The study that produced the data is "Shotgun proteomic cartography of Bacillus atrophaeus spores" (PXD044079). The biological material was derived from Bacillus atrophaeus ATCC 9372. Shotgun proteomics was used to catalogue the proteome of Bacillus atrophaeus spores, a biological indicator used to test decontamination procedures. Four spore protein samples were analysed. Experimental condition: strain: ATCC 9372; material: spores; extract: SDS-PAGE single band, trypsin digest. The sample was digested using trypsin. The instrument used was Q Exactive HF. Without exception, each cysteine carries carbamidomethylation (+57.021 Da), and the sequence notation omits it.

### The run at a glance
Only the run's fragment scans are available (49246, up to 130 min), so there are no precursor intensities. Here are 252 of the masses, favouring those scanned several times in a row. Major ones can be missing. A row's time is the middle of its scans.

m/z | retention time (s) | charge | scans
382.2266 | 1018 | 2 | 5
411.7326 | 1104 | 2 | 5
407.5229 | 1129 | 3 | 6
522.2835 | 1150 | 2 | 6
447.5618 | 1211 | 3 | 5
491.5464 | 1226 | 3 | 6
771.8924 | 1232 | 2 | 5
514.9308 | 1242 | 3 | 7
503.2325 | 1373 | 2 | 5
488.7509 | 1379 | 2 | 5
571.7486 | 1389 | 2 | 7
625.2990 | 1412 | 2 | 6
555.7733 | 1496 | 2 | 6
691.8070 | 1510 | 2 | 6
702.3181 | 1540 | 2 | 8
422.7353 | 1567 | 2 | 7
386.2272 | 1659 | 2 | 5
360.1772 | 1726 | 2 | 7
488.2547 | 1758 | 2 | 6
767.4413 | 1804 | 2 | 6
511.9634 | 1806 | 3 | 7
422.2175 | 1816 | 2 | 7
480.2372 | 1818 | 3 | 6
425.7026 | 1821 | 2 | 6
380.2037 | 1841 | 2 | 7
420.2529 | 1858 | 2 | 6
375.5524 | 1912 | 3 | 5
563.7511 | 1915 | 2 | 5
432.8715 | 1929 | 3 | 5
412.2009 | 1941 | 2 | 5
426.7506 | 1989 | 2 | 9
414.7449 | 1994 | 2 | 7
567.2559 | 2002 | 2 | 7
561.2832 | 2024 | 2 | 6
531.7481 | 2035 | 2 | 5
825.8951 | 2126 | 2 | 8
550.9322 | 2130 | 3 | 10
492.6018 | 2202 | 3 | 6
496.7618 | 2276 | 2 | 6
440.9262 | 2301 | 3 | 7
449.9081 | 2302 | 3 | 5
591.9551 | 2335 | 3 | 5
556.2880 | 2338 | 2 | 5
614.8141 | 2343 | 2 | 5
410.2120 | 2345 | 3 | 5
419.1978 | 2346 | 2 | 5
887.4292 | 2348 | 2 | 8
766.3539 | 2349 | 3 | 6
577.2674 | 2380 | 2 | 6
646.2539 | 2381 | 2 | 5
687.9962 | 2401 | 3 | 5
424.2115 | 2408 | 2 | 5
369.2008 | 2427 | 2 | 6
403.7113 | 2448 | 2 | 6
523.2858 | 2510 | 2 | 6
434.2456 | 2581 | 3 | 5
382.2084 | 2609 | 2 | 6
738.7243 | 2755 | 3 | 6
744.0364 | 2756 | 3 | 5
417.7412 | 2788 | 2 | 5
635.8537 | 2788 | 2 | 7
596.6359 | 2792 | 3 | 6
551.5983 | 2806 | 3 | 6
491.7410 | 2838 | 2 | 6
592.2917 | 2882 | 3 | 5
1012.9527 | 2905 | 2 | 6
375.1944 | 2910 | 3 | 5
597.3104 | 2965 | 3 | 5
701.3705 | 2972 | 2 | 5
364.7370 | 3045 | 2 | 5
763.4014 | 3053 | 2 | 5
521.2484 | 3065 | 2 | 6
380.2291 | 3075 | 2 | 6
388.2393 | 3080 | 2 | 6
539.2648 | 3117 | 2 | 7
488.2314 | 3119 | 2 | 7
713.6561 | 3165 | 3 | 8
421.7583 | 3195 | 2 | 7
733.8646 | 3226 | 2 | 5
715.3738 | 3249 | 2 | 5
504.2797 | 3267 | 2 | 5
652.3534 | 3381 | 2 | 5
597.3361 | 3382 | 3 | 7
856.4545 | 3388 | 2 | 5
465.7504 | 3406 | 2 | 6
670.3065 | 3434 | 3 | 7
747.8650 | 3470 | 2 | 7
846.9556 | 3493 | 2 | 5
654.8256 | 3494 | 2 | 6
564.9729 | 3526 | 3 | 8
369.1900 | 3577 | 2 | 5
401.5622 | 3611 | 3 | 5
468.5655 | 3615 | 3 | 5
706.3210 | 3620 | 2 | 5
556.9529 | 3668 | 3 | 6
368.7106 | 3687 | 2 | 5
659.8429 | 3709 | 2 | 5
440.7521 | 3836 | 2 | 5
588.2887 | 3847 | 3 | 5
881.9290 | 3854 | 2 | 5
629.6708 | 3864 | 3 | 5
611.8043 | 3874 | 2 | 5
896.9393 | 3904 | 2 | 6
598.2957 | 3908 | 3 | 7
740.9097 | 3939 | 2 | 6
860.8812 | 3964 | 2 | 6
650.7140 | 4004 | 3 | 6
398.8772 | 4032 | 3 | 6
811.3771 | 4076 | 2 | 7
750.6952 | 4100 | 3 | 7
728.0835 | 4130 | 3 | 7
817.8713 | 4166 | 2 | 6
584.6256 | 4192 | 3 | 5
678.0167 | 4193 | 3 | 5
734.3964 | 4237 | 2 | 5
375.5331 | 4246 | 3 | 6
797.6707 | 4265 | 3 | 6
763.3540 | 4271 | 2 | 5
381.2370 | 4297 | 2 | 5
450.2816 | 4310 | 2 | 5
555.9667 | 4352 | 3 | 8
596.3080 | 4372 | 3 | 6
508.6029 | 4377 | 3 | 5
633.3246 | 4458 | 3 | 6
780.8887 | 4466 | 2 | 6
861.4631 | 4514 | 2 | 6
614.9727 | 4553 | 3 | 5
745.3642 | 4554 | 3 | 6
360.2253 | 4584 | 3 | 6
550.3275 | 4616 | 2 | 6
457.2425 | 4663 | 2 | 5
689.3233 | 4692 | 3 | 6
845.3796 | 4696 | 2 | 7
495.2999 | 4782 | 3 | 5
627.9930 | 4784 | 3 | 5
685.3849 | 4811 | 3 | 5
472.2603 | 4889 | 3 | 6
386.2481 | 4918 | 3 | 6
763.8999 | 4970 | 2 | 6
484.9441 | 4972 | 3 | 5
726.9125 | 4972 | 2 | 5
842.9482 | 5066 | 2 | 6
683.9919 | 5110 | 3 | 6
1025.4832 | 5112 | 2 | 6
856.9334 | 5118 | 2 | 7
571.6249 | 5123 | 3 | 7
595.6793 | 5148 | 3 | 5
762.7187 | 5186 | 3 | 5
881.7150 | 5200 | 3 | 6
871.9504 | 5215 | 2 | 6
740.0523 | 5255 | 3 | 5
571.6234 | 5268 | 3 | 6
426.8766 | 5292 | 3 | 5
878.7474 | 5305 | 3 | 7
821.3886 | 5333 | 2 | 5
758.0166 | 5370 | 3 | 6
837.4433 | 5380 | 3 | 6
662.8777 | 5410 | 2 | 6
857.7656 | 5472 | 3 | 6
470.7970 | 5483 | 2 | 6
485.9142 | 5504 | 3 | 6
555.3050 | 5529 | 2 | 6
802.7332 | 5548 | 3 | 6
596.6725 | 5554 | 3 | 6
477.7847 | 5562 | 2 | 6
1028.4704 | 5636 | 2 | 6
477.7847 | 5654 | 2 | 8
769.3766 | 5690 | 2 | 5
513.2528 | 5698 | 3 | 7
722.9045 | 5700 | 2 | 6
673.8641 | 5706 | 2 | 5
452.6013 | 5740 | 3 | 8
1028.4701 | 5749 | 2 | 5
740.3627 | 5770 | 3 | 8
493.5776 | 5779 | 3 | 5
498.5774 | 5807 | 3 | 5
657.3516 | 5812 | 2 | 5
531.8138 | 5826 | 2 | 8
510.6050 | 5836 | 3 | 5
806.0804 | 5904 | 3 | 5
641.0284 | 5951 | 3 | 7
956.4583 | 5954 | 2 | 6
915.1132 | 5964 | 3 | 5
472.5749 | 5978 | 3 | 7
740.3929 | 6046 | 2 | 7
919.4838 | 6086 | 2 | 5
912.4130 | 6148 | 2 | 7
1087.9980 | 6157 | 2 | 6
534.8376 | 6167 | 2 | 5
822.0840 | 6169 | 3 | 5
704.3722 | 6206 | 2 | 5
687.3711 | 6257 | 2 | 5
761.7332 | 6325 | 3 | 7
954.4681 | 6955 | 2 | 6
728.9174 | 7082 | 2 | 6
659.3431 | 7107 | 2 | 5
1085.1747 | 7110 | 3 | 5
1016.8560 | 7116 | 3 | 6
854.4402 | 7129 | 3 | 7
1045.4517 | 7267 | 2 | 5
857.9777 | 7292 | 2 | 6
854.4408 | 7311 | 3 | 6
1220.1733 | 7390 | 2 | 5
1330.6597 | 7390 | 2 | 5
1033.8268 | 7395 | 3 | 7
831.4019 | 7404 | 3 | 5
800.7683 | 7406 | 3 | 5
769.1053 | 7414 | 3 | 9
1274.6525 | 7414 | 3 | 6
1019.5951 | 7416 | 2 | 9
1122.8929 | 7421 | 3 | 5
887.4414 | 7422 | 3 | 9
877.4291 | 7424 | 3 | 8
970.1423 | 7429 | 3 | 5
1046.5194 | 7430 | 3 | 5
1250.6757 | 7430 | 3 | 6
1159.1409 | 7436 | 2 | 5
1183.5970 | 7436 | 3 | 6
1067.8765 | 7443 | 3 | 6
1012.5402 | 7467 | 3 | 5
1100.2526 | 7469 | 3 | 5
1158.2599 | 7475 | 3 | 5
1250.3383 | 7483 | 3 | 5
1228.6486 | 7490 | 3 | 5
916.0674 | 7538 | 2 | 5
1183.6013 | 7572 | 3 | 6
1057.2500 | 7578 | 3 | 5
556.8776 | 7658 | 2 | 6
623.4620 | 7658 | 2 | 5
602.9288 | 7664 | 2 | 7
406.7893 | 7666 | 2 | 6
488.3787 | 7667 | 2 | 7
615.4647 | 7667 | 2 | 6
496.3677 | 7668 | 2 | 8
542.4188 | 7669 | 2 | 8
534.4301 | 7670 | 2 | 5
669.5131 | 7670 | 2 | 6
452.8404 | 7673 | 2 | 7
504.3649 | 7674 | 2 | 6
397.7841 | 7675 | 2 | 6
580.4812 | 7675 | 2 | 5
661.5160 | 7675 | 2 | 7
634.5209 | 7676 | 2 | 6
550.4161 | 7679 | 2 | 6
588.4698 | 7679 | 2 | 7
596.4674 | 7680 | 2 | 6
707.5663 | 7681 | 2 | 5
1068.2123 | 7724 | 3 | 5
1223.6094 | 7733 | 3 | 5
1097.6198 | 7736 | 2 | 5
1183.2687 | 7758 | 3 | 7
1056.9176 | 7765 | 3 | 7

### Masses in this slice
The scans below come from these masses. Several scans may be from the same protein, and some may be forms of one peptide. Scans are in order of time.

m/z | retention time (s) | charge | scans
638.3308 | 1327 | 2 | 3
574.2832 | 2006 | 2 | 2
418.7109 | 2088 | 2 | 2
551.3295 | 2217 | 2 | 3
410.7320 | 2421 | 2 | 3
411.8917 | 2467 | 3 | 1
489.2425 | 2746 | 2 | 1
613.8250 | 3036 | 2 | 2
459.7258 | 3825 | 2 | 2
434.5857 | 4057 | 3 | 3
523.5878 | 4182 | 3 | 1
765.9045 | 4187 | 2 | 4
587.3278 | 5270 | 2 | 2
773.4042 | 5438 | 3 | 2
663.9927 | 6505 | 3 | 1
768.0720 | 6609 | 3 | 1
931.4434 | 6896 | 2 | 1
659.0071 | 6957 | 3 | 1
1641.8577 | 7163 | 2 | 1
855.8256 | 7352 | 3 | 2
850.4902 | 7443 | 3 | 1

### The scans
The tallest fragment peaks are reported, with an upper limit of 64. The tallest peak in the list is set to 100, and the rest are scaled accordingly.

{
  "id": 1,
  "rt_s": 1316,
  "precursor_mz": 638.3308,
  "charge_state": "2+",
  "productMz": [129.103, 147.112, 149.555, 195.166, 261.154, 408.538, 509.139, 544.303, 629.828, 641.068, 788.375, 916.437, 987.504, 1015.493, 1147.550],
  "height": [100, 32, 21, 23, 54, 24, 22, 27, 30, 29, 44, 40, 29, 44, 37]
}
Proposed peptides:
- KGSGELTDQVNK: strong
Explained peaks: 147.112 (y1) | 261.154 (y2) | 1147.550 (y11) | 788.375 (b8) | 916.437 (b9) | 1015.493 (b10) | 129.103 (y1-H2O) | 987.504 (a10)

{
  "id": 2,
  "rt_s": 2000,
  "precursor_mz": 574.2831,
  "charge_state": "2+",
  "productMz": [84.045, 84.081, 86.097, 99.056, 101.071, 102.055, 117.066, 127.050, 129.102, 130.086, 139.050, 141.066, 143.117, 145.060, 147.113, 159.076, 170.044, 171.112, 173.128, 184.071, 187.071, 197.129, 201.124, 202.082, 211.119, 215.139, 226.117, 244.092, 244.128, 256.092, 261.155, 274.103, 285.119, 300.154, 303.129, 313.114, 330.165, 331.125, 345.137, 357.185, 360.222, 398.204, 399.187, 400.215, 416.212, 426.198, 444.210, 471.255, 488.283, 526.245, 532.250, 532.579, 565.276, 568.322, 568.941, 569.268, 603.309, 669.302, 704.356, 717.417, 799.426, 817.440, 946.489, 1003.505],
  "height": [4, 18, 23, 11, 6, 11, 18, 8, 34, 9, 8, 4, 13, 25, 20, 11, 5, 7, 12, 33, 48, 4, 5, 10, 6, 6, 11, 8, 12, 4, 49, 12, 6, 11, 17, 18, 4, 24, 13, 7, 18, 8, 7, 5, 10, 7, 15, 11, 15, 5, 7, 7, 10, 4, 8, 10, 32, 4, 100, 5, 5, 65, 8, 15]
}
Proposed peptides:
- GSGELTDQVNK: very strong
Explained peaks: 147.113 (y1) | 261.155 (y2) | 360.222 (y3) | 488.283 (y4) | 603.309 (y5) | 704.356 (y6) | 817.440 (y7) | 946.489 (y8) | 1003.505 (y9) | 145.060 (b2) | 202.082 (b3) | 331.125 (b4) | 444.210 (b5) | 129.102 (y1-H2O) | 130.086 (y1-NH3) | 244.128 (y2-NH3) | 471.255 (y4-NH3) | 799.426 (y7-H2O) | 400.215 (y7-H2O^2+) | 127.050 (b2-H2O) | 184.071 (b3-H2O) | 313.114 (b4-H2O) | 426.198 (b5-H2O) | 117.066 (a2) | 303.129 (a4) | 416.212 (a5) | 565.276 (p-H2O^2+) | 159.076 (internal GE-CO) | 187.071 (internal GE) | 197.129 (internal LT-H2O) | 215.139 (internal LT) | 244.092 (internal DQ) | 256.092 (internal SGE-H2O) | 274.103 (internal SGE) | 300.154 (internal GEL) | 330.165 (internal LTD) | 345.137 (internal TDQ) | 84.045 (imm E-H2O) | 84.081 (imm K-NH3) | 86.097 (imm L/I) | 101.071 (imm Q) | 102.055 (imm E)

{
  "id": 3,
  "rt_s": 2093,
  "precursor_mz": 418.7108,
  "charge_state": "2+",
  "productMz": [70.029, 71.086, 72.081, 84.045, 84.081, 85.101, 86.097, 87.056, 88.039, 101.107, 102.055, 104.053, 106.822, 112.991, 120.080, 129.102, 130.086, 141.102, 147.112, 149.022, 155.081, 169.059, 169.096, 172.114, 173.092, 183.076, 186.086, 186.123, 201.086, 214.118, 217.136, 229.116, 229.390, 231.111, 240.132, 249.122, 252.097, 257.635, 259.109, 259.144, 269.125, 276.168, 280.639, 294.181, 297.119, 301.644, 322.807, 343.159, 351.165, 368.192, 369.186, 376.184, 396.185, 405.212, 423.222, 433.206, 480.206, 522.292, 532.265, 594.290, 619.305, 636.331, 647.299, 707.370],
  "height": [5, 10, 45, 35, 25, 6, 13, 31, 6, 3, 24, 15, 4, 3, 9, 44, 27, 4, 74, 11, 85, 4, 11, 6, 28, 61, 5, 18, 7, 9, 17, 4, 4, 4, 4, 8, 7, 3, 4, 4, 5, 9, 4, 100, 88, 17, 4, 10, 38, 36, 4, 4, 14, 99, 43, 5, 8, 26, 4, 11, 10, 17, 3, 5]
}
Proposed peptides:
- EANVEFK: very strong
Explained peaks: 147.112 (y1) | 294.181 (y2) | 423.222 (y3) | 522.292 (y4) | 636.331 (y5) | 707.370 (y6) | 201.086 (b2) | 129.102 (y1-H2O) | 130.086 (y1-NH3) | 276.168 (y2-H2O) | 405.212 (y3-H2O) | 619.305 (y5-NH3) | 183.076 (b2-H2O) | 297.119 (b3-H2O) | 396.185 (b4-H2O) | 102.055 (a1) | 173.092 (a2) | 186.086 (internal AN) | 186.123 (internal NV-CO) | 214.118 (internal NV) | 229.116 (internal VE) | 343.159 (internal NVE) | 376.184 (internal VEF) | 72.081 (imm V) | 84.045 (imm E-H2O) | 84.081 (imm K-NH3) | 87.056 (imm N) | 101.107 (imm K) | 120.080 (imm F)

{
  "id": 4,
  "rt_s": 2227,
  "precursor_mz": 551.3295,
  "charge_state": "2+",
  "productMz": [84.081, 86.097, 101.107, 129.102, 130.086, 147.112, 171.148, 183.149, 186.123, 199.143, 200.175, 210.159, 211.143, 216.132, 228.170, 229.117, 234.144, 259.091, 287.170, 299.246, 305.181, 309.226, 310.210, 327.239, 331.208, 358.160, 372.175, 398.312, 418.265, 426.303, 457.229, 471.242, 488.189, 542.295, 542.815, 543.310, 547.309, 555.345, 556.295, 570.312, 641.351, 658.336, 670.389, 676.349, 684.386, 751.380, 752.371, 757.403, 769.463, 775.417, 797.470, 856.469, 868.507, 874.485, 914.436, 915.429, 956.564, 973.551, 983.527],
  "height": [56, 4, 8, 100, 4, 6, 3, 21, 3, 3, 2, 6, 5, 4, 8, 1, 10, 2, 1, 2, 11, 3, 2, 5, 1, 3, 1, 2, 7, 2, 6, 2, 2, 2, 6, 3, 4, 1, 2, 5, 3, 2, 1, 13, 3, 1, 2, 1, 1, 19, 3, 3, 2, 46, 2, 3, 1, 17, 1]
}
Proposed peptides:
- KVVVEEIASK: very strong
Explained peaks: 147.112 (y1) | 234.144 (y2) | 305.181 (y3) | 418.265 (y4) | 547.309 (y5) | 676.349 (y6) | 775.417 (y7) | 874.485 (y8) | 973.551 (y9) | 228.170 (b2) | 327.239 (b3) | 426.303 (b4) | 555.345 (b5) | 684.386 (b6) | 797.470 (b7) | 868.507 (b8) | 129.102 (y1-H2O) | 130.086 (y1-NH3) | 216.132 (y2-H2O) | 287.170 (y3-H2O) | 658.336 (y6-H2O) | 757.403 (y7-H2O) | 856.469 (y8-H2O) | 210.159 (b2-H2O) | 211.143 (b2-NH3) | 309.226 (b3-H2O) | 310.210 (b3-NH3) | 101.107 (a1) | 200.175 (a2) | 299.246 (a3) | 398.312 (a4) | 542.815 (p-NH3^2+) | 171.148 (internal VV-CO) | 199.143 (internal VV) | 229.117 (internal VE) | 259.091 (internal EE) | 358.160 (internal VEE) | 372.175 (internal EEI) | 457.229 (internal VVEE) | 471.242 (internal VEEI) | 84.081 (imm K-NH3) | 86.097 (imm L/I)

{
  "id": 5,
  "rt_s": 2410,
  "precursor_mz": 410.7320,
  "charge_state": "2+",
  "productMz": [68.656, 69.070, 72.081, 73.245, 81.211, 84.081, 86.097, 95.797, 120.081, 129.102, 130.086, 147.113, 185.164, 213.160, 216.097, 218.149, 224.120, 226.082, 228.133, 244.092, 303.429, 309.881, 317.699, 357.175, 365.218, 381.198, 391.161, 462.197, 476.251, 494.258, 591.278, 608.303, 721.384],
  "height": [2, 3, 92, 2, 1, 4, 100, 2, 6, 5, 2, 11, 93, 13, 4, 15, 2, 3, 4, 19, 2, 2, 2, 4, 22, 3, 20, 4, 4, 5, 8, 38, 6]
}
Proposed peptides:
- VINEFAK: very strong
Explained peaks: 147.113 (y1) | 218.149 (y2) | 365.218 (y3) | 494.258 (y4) | 608.303 (y5) | 721.384 (y6) | 213.160 (b2) | 129.102 (y1-H2O) | 130.086 (y1-NH3) | 476.251 (y4-H2O) | 591.278 (y5-NH3) | 185.164 (a2) | 216.097 (internal NE-CO) | 226.082 (internal NE-H2O) | 228.133 (internal IN) | 244.092 (internal NE) | 357.175 (internal INE) | 391.161 (internal NEF) | 462.197 (internal NEFA) | 72.081 (imm V) | 84.081 (imm K-NH3) | 86.097 (imm L/I) | 120.081 (imm F)

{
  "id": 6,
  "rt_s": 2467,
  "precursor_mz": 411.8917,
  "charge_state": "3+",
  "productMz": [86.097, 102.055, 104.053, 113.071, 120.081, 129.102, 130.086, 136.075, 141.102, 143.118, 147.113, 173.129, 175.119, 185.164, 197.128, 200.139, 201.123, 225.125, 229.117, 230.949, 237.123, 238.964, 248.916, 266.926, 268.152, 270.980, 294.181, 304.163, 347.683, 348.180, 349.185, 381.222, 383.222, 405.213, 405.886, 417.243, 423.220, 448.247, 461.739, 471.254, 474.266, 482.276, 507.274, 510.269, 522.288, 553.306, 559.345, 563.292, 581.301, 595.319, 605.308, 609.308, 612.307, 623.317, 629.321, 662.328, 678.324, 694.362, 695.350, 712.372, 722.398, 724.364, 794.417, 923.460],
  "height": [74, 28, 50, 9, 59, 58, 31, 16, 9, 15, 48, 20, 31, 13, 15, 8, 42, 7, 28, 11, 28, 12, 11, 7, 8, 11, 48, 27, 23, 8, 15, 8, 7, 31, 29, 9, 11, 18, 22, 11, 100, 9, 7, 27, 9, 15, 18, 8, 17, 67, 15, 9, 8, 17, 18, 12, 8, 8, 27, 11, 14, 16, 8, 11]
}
Relative to scan 3, the neutral mass is about 397.25 Da heavier. Shared peaks include scan 3's y1, y2, y3 and y4.
Proposed peptides:
- QLREANVEFK: very strong
Explained peaks: 147.113 (y1) | 294.181 (y2) | 423.220 (y3) | 522.288 (y4) | 553.306 (y9^2+) | 712.372 (b6) | 129.102 (y1-H2O) | 130.086 (y1-NH3) | 405.213 (y3-H2O) | 225.125 (b2-NH3) | 381.222 (b3-NH3) | 510.269 (b4-NH3) | 581.301 (b5-NH3) | 694.362 (b6-H2O) | 695.350 (b6-NH3) | 347.683 (b6-H2O^2+) | 348.180 (b6-NH3^2+) | 794.417 (b7-NH3) | 923.460 (b8-NH3) | 461.739 (b8-H2O^2+) | 405.886 (p-H2O^3+) | 86.097 (imm L/I) | 102.055 (imm E) | 120.081 (imm F)

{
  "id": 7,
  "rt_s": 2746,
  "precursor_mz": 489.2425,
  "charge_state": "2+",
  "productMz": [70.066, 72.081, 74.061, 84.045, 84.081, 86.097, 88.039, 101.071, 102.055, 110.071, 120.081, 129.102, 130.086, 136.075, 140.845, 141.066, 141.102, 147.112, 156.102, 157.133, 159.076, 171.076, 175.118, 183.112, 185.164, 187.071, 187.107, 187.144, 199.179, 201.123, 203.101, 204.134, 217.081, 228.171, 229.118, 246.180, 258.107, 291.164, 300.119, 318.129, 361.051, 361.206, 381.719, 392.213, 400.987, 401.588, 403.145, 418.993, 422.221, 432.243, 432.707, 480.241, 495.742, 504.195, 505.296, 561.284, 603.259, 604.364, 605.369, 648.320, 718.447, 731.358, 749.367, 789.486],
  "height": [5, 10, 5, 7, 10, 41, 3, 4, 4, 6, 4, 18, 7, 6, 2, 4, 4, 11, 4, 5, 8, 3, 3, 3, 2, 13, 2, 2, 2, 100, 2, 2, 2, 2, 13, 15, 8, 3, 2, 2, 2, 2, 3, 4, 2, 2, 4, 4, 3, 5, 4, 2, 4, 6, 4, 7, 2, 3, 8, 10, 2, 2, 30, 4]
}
Proposed peptides:
- DITSEADVK: very strong
Explained peaks: 147.112 (y1) | 246.180 (y2) | 361.206 (y3) | 432.243 (y4) | 561.284 (y5) | 648.320 (y6) | 749.367 (y7) | 229.118 (b2) | 129.102 (y1-H2O) | 130.086 (y1-NH3) | 228.171 (y2-H2O) | 731.358 (y7-H2O) | 88.039 (a1) | 201.123 (a2) | 480.241 (p-H2O^2+) | 217.081 (internal SE) | 300.119 (internal TSE-H2O) | 318.129 (internal TSE) | 403.145 (internal SEAD) | 72.081 (imm V) | 74.061 (imm T) | 84.045 (imm E-H2O) | 84.081 (imm K-NH3) | 86.097 (imm L/I) | 102.055 (imm E)
Probably mixed in: GEAIVITSGK (2+), giving 187.071 (b2) | 204.134 (y2) | 258.107 (b3) | 291.164 (y3) | 392.213 (y4) | 505.296 (y5) | 604.364 (y6)

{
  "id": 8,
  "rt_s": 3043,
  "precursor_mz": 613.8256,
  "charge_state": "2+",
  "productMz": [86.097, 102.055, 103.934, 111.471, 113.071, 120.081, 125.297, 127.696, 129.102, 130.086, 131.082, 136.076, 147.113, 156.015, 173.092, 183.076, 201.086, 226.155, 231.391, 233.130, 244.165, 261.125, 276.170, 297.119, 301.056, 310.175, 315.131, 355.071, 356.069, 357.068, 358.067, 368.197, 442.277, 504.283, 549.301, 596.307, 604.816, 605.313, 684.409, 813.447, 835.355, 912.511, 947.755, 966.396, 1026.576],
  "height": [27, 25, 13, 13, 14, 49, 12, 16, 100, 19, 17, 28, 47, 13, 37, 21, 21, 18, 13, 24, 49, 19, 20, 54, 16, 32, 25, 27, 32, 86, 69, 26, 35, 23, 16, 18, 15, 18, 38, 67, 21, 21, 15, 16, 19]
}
Relative to scan 3, this peptide measures about 390.23 Da heavier. Recurring here: scan 3's b2 and y1. Moved by the same mass: that scan's y2 to 684.409 (y5 here), y3 to 813.447 (y6 here), y4 to 912.511 (y7 here), y5 to 1026.576 (y8 here).
Proposed peptides:
- EANVEFKVYK: very strong
Explained peaks: 147.113 (y1) | 310.175 (y2) | 684.409 (y5) | 813.447 (y6) | 912.511 (y7) | 1026.576 (y8) | 549.301 (y9^2+) | 201.086 (b2) | 315.131 (b3) | 129.102 (y1-H2O) | 130.086 (y1-NH3) | 183.076 (b2-H2O) | 297.119 (b3-H2O) | 102.055 (a1) | 173.092 (a2) | 604.816 (p-H2O^2+) | 605.313 (p-NH3^2+) | 276.170 (internal FK) | 504.283 (internal VEFK) | 120.081 (imm F) | 136.076 (imm Y)

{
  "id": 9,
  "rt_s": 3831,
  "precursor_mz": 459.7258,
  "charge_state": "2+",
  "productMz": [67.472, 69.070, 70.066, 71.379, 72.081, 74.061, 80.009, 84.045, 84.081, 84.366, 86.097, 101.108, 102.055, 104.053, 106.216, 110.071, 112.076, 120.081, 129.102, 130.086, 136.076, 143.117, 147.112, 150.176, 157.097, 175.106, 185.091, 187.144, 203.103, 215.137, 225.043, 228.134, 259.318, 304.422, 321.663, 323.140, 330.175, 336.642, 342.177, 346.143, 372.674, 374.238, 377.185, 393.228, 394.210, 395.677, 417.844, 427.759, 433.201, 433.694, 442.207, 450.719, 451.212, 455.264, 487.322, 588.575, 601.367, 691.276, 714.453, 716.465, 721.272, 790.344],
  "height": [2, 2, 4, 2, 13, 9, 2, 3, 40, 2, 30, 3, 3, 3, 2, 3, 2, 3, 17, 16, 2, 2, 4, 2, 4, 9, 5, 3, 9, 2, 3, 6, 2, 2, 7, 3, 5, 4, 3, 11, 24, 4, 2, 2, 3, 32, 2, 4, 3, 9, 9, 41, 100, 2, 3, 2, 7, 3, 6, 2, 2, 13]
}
Proposed peptides: unassigned

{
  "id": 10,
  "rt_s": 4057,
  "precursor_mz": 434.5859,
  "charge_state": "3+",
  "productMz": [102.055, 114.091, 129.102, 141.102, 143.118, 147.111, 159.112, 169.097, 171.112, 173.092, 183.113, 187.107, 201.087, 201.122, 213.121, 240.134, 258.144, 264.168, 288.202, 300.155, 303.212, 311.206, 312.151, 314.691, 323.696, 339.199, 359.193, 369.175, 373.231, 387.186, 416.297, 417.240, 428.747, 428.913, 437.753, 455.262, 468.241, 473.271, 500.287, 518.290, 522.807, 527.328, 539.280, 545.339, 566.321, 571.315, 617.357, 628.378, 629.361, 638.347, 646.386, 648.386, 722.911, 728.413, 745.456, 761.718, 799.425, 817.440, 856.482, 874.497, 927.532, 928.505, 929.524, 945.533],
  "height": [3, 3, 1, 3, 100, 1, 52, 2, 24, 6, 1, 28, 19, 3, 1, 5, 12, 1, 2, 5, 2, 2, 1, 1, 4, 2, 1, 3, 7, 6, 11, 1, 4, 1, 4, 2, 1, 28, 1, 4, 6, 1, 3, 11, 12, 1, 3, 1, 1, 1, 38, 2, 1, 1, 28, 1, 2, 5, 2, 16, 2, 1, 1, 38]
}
Proposed peptides:
- GLSVAEVTELRK: very strong
Explained peaks: 147.111 (y1) | 303.212 (y2) | 416.297 (y3) | 545.339 (y4) | 646.386 (y5) | 323.696 (y5^2+) | 745.456 (y6) | 373.231 (y6^2+) | 874.497 (y7) | 437.753 (y7^2+) | 945.533 (y8) | 473.271 (y8^2+) | 522.807 (y9^2+) | 566.321 (y10^2+) | 171.112 (b2) | 258.144 (b3) | 129.102 (y1-H2O) | 527.328 (y4-H2O) | 264.168 (y4-H2O^2+) | 628.378 (y5-H2O) | 629.361 (y5-NH3) | 314.691 (y5-H2O^2+) | 856.482 (y7-H2O) | 428.747 (y7-H2O^2+) | 927.532 (y8-H2O) | 928.505 (y8-NH3) | 240.134 (b3-H2O) | 339.199 (b4-H2O) | 539.280 (b6-H2O) | 638.347 (b7-H2O) | 143.118 (a2) | 428.913 (p-NH3^3+) | 159.112 (internal SV-CO) | 169.097 (internal SV-H2O) | 173.092 (internal AE-CO) | 183.113 (internal LS-H2O) | 187.107 (internal SV) | 201.087 (internal AE) | 201.122 (internal LS) | 300.155 (internal VAE) | 387.186 (internal SVAE) | 102.055 (imm E)

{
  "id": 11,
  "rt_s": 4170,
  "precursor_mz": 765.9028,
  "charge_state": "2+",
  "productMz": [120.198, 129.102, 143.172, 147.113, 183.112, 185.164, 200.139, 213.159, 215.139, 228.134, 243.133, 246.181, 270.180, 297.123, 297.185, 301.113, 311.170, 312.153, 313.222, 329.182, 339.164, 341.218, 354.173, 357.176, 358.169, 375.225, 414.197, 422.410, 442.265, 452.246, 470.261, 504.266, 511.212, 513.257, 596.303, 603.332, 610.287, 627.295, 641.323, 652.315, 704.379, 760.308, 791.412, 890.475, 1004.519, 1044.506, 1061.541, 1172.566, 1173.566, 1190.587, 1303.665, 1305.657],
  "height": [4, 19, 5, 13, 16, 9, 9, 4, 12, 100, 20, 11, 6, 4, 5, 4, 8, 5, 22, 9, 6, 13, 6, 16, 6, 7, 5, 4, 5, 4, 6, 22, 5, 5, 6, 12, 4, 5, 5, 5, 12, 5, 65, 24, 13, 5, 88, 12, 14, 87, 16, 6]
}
Proposed peptides:
- AGVIEGNVSTVEEVK: very strong
Explained peaks: 147.113 (y1) | 246.181 (y2) | 375.225 (y3) | 504.266 (y4) | 603.332 (y5) | 704.379 (y6) | 791.412 (y7) | 890.475 (y8) | 1004.519 (y9) | 1061.541 (y10) | 1190.587 (y11) | 1303.665 (y12) | 228.134 (b3) | 341.218 (b4) | 470.261 (b5) | 641.323 (b7) | 129.102 (y1-H2O) | 1044.506 (y10-NH3) | 1172.566 (y11-H2O) | 1173.566 (y11-NH3) | 452.246 (b5-H2O) | 200.139 (a3) | 313.222 (a4) | 442.265 (a5) | 185.164 (internal VI-CO) | 213.159 (internal VI) | 215.139 (internal IE-CO) | 243.133 (internal IE) | 270.180 (internal GVI) | 301.113 (internal EGN) | 358.169 (internal GNVS) | 414.197 (internal IEGN)

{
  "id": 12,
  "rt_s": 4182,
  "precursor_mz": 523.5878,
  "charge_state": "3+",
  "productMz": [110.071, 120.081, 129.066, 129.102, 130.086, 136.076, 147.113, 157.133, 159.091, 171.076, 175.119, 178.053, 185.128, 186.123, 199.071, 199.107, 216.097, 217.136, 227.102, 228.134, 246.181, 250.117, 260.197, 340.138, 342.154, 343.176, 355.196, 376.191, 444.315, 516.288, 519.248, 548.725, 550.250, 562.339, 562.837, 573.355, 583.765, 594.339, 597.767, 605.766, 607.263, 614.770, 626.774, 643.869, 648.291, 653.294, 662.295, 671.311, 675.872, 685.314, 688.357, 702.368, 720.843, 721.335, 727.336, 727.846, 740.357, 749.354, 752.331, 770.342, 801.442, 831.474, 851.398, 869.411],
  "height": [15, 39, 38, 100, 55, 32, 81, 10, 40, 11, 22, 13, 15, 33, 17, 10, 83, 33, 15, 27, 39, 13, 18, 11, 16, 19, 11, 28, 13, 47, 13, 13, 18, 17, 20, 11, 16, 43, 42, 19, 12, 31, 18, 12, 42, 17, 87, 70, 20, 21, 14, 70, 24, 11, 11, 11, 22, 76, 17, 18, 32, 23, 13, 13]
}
Compared with scan 11, this peptide measures about 37.95 Da heavier. Recurring here: that scan's b3, y1 and y2.
Proposed peptides:
- AGVIEGNVSTVEEVK, carrying a calcium ion in place of two protons (+37.947 Da) at an undetermined site: strong
Explained peaks: 147.113 (y1) | 246.181 (y2) | 550.250 (y10^2+) | 614.770 (y11^2+) | 671.311 (y12^2+) | 720.843 (y13^2+) | 749.354 (y14^2+) | 129.066 (b2) | 228.134 (b3) | 129.102 (y1-H2O) | 130.086 (y1-NH3) | 605.766 (y11-H2O^2+) | 740.357 (y14-H2O^2+)

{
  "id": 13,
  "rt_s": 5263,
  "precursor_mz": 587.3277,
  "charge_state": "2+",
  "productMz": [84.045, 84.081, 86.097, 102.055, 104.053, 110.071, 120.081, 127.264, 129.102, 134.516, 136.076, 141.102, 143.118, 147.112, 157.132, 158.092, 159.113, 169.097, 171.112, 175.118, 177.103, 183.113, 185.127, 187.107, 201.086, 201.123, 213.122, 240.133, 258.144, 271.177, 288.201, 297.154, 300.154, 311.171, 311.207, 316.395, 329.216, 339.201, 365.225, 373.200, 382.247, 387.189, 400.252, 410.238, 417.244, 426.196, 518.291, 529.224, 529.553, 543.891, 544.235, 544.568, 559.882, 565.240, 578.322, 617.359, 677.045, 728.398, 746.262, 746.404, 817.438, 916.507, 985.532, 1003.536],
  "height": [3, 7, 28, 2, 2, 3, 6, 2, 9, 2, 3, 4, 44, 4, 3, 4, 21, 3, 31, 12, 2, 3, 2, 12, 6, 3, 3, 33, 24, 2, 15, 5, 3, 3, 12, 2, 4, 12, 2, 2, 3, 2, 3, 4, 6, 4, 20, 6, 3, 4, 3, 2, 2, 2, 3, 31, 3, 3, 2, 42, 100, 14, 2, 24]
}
Compared with scan 10, this peptide measures about 128.10 Da lighter. Shared peaks include scan 10's b2 and b3. Shifted by that mass: that scan's y2 to 175.118 (y1 here), y3 to 288.201 (y2 here), y4 to 417.244 (y3 here), y5 to 518.291 (y4 here), y6 to 617.359 (y5 here).
Proposed peptides:
- GLSVAEVTELR: very strong
Explained peaks: 175.118 (y1) | 288.201 (y2) | 417.244 (y3) | 518.291 (y4) | 617.359 (y5) | 746.404 (y6) | 817.438 (y7) | 916.507 (y8) | 1003.536 (y9) | 171.112 (b2) | 258.144 (b3) | 158.092 (y1-NH3) | 271.177 (y2-NH3) | 728.398 (y6-H2O) | 985.532 (y9-H2O) | 240.133 (b3-H2O) | 339.201 (b4-H2O) | 410.238 (b5-H2O) | 143.118 (a2) | 578.322 (p-H2O^2+) | 159.113 (internal SV-CO) | 169.097 (internal SV-H2O) | 183.113 (internal LS-H2O) | 187.107 (internal SV) | 201.086 (internal AE) | 201.123 (internal LS) | 300.154 (internal VAE) | 387.189 (internal SVAE) | 84.045 (imm E-H2O) | 86.097 (imm L/I) | 102.055 (imm E)

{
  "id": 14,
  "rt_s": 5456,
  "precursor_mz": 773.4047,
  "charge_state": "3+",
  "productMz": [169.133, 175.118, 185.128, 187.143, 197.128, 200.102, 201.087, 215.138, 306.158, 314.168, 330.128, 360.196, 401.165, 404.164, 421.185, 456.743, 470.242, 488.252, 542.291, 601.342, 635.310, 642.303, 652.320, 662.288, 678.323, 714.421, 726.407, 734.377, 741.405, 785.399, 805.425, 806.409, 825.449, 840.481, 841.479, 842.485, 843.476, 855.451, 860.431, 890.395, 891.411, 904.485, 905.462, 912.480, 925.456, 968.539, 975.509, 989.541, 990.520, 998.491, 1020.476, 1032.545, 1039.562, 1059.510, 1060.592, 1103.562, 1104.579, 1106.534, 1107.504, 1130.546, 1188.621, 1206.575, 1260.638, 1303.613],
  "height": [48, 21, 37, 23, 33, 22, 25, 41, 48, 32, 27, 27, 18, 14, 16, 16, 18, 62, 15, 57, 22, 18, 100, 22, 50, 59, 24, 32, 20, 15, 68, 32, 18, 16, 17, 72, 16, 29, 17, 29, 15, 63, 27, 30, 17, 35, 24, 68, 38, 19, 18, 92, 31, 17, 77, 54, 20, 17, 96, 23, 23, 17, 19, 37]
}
Proposed peptides:
- AGAKVEGIEGM(+15.99)AQAFQLIQQGR: very strong
Explained peaks: 175.118 (y1) | 360.196 (y3) | 488.252 (y4) | 601.342 (y5) | 714.421 (y6) | 842.485 (y7) | 989.541 (y8) | 1060.592 (y9) | 200.102 (b3) | 726.407 (b8) | 855.451 (b9) | 912.480 (b10) | 456.743 (b10^2+) | 1059.510 (b11) | 1130.546 (b12) | 470.242 (y4-H2O) | 825.449 (y7-NH3)

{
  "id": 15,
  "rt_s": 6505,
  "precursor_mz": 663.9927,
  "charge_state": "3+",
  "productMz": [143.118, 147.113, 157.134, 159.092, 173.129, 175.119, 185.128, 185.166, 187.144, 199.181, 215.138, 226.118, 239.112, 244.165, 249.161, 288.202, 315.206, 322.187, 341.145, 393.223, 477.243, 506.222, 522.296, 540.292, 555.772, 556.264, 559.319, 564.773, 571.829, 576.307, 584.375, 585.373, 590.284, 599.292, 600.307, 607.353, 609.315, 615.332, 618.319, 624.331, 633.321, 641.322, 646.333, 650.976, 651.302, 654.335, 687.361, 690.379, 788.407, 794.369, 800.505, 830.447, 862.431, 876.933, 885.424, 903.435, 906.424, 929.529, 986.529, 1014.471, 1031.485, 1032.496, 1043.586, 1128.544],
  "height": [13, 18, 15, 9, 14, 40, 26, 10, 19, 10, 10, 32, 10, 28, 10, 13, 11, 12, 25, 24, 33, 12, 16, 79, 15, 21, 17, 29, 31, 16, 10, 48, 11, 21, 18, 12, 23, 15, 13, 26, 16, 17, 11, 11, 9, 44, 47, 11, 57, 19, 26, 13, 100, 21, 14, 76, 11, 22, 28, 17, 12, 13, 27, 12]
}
Proposed peptides:
- KIAFETGDPQDTFFAFR: very strong
Explained peaks: 175.119 (y1) | 322.187 (y2) | 393.223 (y3) | 540.292 (y4) | 687.361 (y5) | 788.407 (y6) | 903.435 (y7) | 1031.485 (y8) | 1128.544 (y9) | 564.773 (y9^2+) | 690.379 (b6) | 862.431 (b8) | 885.424 (y7-H2O) | 1014.471 (y8-NH3) | 555.772 (y9-H2O^2+) | 556.264 (y9-NH3^2+) | 341.145 (internal DPQ) | 1032.496 (y8 isotope)

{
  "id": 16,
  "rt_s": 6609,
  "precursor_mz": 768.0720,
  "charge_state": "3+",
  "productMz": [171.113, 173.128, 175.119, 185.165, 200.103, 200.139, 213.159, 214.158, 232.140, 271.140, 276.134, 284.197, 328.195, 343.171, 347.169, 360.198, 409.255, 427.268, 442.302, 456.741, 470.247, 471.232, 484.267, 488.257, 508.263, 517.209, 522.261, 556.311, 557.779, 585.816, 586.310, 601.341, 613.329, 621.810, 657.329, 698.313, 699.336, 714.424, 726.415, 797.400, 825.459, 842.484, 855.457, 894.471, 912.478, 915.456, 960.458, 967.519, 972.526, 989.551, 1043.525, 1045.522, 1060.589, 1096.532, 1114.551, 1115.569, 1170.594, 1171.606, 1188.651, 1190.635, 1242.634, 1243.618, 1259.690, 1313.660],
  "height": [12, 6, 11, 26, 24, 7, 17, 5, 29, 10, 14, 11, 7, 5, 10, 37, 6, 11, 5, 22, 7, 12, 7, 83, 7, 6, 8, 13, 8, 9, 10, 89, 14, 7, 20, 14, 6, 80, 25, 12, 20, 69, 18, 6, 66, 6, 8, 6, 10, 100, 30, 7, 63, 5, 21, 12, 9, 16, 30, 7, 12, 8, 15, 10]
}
Compared with scan 14, the neutral mass is about 16.00 Da lighter. The peaks in common include that scan's y1, y3, y4, y5, y6, y7, y8 and y9. Shifted by that mass: that scan's b11 to 1043.525, b12 to 1114.551.
Proposed peptides:
- AGAKVEGIEGMAQAFQLIQQGR: very strong
Explained peaks: 175.119 (y1) | 232.140 (y2) | 360.198 (y3) | 488.257 (y4) | 601.341 (y5) | 714.424 (y6) | 842.484 (y7) | 989.551 (y8) | 1060.589 (y9) | 1188.651 (y10) | 1259.690 (y11) | 200.103 (b3) | 328.195 (b4) | 427.268 (b5) | 556.311 (b6) | 613.329 (b7) | 726.415 (b8) | 855.457 (b9) | 912.478 (b10) | 456.741 (b10^2+) | 1043.525 (b11) | 522.261 (b11^2+) | 1114.551 (b12) | 557.779 (b12^2+) | 621.810 (b13^2+) | 1313.660 (b14) | 657.329 (b14^2+) | 343.171 (y3-NH3) | 470.247 (y4-H2O) | 471.232 (y4-NH3) | 825.459 (y7-NH3) | 972.526 (y8-NH3) | 586.310 (y10-NH3^2+) | 409.255 (b5-H2O) | 894.471 (b10-H2O) | 1096.532 (b12-H2O) | 171.113 (internal GI) | 200.139 (internal AK) | 271.140 (internal AQA) | 276.134 (internal FQ) | 347.169 (internal QAF)

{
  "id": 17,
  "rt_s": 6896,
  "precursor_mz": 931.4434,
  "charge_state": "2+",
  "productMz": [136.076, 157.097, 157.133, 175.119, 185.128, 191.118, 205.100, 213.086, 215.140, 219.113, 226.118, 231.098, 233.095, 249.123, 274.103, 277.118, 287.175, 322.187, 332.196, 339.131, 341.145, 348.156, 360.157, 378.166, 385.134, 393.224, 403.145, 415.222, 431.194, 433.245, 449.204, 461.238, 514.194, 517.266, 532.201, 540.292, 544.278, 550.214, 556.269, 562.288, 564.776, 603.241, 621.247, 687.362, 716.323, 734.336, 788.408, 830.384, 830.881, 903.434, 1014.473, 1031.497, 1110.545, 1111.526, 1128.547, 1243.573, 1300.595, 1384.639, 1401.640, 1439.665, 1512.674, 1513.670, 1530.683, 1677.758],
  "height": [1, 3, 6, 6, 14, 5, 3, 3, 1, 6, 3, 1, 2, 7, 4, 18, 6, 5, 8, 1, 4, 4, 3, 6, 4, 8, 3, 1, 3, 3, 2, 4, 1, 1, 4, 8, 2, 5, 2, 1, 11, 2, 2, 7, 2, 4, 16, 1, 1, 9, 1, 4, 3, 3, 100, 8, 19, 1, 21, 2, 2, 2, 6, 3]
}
Against scan 15, the neutral mass is about 128.08 Da lighter. Shared peaks include scan 15's y3, y4, y5, y6, y7, y8, y9 and y9^2+. Shifted by that mass: scan 15's b6 to 562.288 (b5 here), b8 to 734.336 (b7 here).
Proposed peptides:
- IAFETGDPQDTFFAFR: very strong
Explained peaks: 175.119 (y1) | 322.187 (y2) | 393.224 (y3) | 540.292 (y4) | 687.362 (y5) | 788.408 (y6) | 903.434 (y7) | 1031.497 (y8) | 1128.547 (y9) | 564.776 (y9^2+) | 1243.573 (y10) | 1300.595 (y11) | 1401.640 (y12) | 1530.683 (y13) | 1677.758 (y14) | 185.128 (b2) | 332.196 (b3) | 461.238 (b4) | 562.288 (b5) | 734.336 (b7) | 1014.473 (y8-NH3) | 1110.545 (y9-H2O) | 1111.526 (y9-NH3) | 556.269 (y9-NH3^2+) | 1512.674 (y13-H2O) | 1513.670 (y13-NH3) | 544.278 (b5-H2O) | 716.323 (b7-H2O) | 157.133 (a2) | 433.245 (a4) | 191.118 (internal AF-CO) | 213.086 (internal DP) | 219.113 (internal AF) | 226.118 (internal PQ) | 231.098 (internal ET) | 249.123 (internal TF) | 274.103 (internal TGD) | 277.118 (internal FE) | 341.145 (internal DPQ) | 348.156 (internal AFE) | 360.157 (internal FET-H2O) | 378.166 (internal FET) | 403.145 (internal ETGD) | 449.204 (internal AFET)

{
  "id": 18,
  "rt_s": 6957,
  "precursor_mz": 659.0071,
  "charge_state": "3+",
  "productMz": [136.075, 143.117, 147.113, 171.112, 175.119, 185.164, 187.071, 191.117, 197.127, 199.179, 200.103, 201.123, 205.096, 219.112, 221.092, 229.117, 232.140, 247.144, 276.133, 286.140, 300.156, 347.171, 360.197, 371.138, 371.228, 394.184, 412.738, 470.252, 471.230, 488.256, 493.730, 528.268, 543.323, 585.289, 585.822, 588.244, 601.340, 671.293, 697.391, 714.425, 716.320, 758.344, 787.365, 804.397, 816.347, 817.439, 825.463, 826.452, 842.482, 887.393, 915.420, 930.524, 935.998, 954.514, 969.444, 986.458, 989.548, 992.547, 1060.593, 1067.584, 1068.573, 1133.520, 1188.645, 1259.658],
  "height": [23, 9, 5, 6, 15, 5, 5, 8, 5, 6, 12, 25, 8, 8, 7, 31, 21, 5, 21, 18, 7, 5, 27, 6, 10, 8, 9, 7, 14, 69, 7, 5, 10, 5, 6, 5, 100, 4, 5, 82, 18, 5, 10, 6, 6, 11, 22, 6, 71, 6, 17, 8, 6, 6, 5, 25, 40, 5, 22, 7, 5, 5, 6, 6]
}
Against scan 16, this peptide measures about 327.19 Da lighter. The peaks in common include that scan's y3, y4, y5, y6, y7, y8, y9 and y10. Moved by the same mass: that scan's b6 to 229.117 (b2 here), b7 to 286.140 (b3 here), b9 to 528.268 (b5 here), b10 to 585.289 (b6 here), b11 to 716.320 (b7 here).
Proposed peptides:
- VEGIEGMAQAFQLIQQGR: very strong
Explained peaks: 175.119 (y1) | 232.140 (y2) | 360.197 (y3) | 488.256 (y4) | 601.340 (y5) | 714.425 (y6) | 842.482 (y7) | 989.548 (y8) | 1060.593 (y9) | 1188.645 (y10) | 229.117 (b2) | 286.140 (b3) | 528.268 (b5) | 585.289 (b6) | 716.320 (b7) | 787.365 (b8) | 915.420 (b9) | 986.458 (b10) | 1133.520 (b11) | 471.230 (y4-NH3) | 697.391 (y6-NH3) | 825.463 (y7-NH3) | 201.123 (a2) | 143.117 (internal GI-CO) | 171.112 (internal GI) | 187.071 (internal EG) | 191.117 (internal AF-CO) | 200.103 (internal AQ) | 219.112 (internal AF) | 276.133 (internal FQ) | 300.156 (internal EGI) | 347.171 (internal QAF)

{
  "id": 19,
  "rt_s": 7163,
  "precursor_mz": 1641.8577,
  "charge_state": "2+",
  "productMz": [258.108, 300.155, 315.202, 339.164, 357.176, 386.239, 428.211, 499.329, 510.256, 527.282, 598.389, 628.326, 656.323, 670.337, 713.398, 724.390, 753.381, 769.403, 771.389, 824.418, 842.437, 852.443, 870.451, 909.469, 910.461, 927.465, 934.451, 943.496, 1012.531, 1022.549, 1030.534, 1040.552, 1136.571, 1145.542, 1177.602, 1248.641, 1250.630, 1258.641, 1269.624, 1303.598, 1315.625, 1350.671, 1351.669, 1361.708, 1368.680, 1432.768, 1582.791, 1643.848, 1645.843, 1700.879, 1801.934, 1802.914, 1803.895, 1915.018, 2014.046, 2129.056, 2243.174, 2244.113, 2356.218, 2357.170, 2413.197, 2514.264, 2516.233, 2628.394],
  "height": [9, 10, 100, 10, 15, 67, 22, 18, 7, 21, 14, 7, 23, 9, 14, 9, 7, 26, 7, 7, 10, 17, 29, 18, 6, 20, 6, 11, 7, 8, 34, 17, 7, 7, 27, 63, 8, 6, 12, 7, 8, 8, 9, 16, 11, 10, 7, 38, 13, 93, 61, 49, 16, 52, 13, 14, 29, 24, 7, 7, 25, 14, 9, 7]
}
Proposed peptides:
- AVEQVELTGLNDVLTGPNAIAFSTEDVIAPAK: very strong
Explained peaks: 315.202 (y3) | 386.239 (y4) | 499.329 (y5) | 598.389 (y6) | 943.496 (y9) | 1030.534 (y10) | 1177.602 (y11) | 1248.641 (y12) | 1361.708 (y13) | 1432.768 (y14) | 1643.848 (y16) | 1700.879 (y17) | 1801.934 (y18) | 1915.018 (y19) | 2014.046 (y20) | 2129.056 (y21) | 2243.174 (y22) | 2356.218 (y23) | 2514.264 (y25) | 300.155 (b3) | 428.211 (b4) | 527.282 (b5) | 656.323 (b6) | 769.403 (b7) | 870.451 (b8) | 927.465 (b9) | 1040.552 (b10) | 1269.624 (b12) | 1368.680 (b13) | 1582.791 (b15) | 1012.531 (y10-H2O) | 842.437 (y17-NH3^2+) | 510.256 (b5-NH3) | 852.443 (b8-H2O) | 909.469 (b9-H2O) | 910.461 (b9-NH3) | 1022.549 (b10-H2O) | 1136.571 (b11-H2O) | 1350.671 (b13-H2O) | 1351.669 (b13-NH3) | 628.326 (a6) | 258.108 (internal EQ) | 339.164 (internal VEQ-H2O) | 357.176 (internal VEQ)

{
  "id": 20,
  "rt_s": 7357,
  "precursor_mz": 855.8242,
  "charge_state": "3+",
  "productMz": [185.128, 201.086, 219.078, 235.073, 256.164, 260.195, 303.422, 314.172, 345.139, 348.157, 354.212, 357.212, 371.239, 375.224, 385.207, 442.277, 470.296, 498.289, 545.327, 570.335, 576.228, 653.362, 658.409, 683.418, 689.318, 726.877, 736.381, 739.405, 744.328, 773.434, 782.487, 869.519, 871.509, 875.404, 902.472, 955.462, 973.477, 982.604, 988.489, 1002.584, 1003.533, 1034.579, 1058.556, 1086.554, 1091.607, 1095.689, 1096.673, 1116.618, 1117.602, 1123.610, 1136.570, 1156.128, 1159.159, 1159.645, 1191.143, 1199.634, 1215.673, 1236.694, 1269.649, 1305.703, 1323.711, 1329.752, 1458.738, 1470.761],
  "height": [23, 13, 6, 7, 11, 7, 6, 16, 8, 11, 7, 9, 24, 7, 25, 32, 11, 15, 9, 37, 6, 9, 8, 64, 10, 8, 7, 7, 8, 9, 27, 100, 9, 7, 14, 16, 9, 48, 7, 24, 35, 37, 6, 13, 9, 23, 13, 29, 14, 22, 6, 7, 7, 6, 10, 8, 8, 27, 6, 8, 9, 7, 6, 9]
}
Proposed peptides:
- ALAELPSRDGLLSM(+15.99)LLSVLQAPVR: strong
Explained peaks: 371.239 (y3) | 442.277 (y4) | 570.335 (y5) | 683.418 (y6) | 782.487 (y7) | 869.519 (y8) | 982.604 (y9) | 1095.689 (y10) | 1329.752 (y12) | 1034.579 (y19^2+) | 185.128 (b2) | 256.164 (b3) | 385.207 (b4) | 498.289 (b5) | 1123.610 (b11) | 1236.694 (b12) | 1470.761 (b14) | 354.212 (y3-NH3) | 1002.584 (y19-CH4SO^2+) | 1305.703 (b13-H2O) | 653.362 (b13-H2O^2+) | 726.877 (b14-H2O^2+) | 357.212 (a4) | 470.296 (a5) | 201.086 (internal AE) | 235.073 (internal SM(+15.99)) | 314.172 (internal LAE) | 348.157 (internal LSM(+15.99))

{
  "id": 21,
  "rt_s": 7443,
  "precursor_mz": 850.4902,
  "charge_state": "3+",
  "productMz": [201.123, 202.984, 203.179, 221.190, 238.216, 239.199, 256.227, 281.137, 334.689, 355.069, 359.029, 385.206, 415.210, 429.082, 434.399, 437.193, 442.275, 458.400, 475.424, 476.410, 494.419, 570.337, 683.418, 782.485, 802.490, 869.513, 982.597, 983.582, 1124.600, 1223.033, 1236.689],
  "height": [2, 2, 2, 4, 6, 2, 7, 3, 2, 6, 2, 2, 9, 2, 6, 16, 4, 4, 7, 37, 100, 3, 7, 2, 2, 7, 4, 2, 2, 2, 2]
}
Against scan 20, this peptide measures about 16.00 Da lighter. The peaks in common include that scan's b4, b12, y4, y5, y6, y7, y8 and y9.
Proposed peptides:
- ALAELPSRDGLLSMLLSVLQAPVR: strong
Explained peaks: 442.275 (y4) | 570.337 (y5) | 683.418 (y6) | 782.485 (y7) | 869.513 (y8) | 982.597 (y9) | 385.206 (b4) | 1236.689 (b12)

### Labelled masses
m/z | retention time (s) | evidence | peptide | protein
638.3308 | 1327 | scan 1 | KGSGELTDQVNK | Cystine ABC transporter (Substrate-binding lipoprotein) (A0ABM5M4V6)
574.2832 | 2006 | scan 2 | GSGELTDQVNK | Cystine ABC transporter (Substrate-binding lipoprotein) (A0ABM5M4V6)
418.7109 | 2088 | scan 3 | EANVEFK | rplJ
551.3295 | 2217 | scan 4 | KVVVEEIASK | rplJ
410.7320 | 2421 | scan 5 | VINEFAK | rplJ
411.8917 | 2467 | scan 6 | QLREANVEFK | rplJ
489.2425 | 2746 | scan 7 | DITSEADVK | Cystine ABC transporter (Substrate-binding lipoprotein) (A0ABM5M4V6)
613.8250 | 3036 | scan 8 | EANVEFKVYK | rplJ
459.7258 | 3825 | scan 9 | not assigned | -
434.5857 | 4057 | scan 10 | GLSVAEVTELRK | rplJ
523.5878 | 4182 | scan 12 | AGVIEGNVSTVEEVK with a calcium ion in place of two protons (+37.947 Da) (unlocalised) | rplJ
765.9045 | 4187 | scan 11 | AGVIEGNVSTVEEVK | rplJ
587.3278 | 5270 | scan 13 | GLSVAEVTELR | rplJ
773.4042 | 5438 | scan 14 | AGAKVEGIEGM(+15.99)AQAFQLIQQGR | Cystine ABC transporter (Substrate-binding lipoprotein) (A0ABM5M4V6)
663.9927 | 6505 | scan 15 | KIAFETGDPQDTFFAFR | Cystine ABC transporter (Substrate-binding lipoprotein) (A0ABM5M4V6)
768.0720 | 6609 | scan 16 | AGAKVEGIEGMAQAFQLIQQGR | Cystine ABC transporter (Substrate-binding lipoprotein) (A0ABM5M4V6)
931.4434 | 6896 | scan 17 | IAFETGDPQDTFFAFR | Cystine ABC transporter (Substrate-binding lipoprotein) (A0ABM5M4V6)
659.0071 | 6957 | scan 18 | VEGIEGMAQAFQLIQQGR | Cystine ABC transporter (Substrate-binding lipoprotein) (A0ABM5M4V6)
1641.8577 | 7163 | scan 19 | AVEQVELTGLNDVLTGPNAIAFSTEDVIAPAK | rplJ
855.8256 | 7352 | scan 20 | ALAELPSRDGLLSM(+15.99)LLSVLQAPVR | rplJ
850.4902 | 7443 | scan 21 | ALAELPSRDGLLSMLLSVLQAPVR | rplJ

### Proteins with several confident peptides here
- Scans 1, 2, 7, 14, 15, 16, 17 and 18: 7 peptides of Cystine ABC transporter (Substrate-binding lipoprotein) (BATR1942_20480, A0ABM5M4V6). These scans cover residues 143-151, 170-191 and 215-243 of its 268 residues.
- Scans 3, 4, 5, 6, 8, 10, 11, 12, 13, 19, 20 and 21: 10 peptides of Large ribosomal subunit protein uL10 (rplJ, A0ABM5M3K1). These scans cover residues 9-18, 32-56, 63-101 and 110-148 of its 166 residues.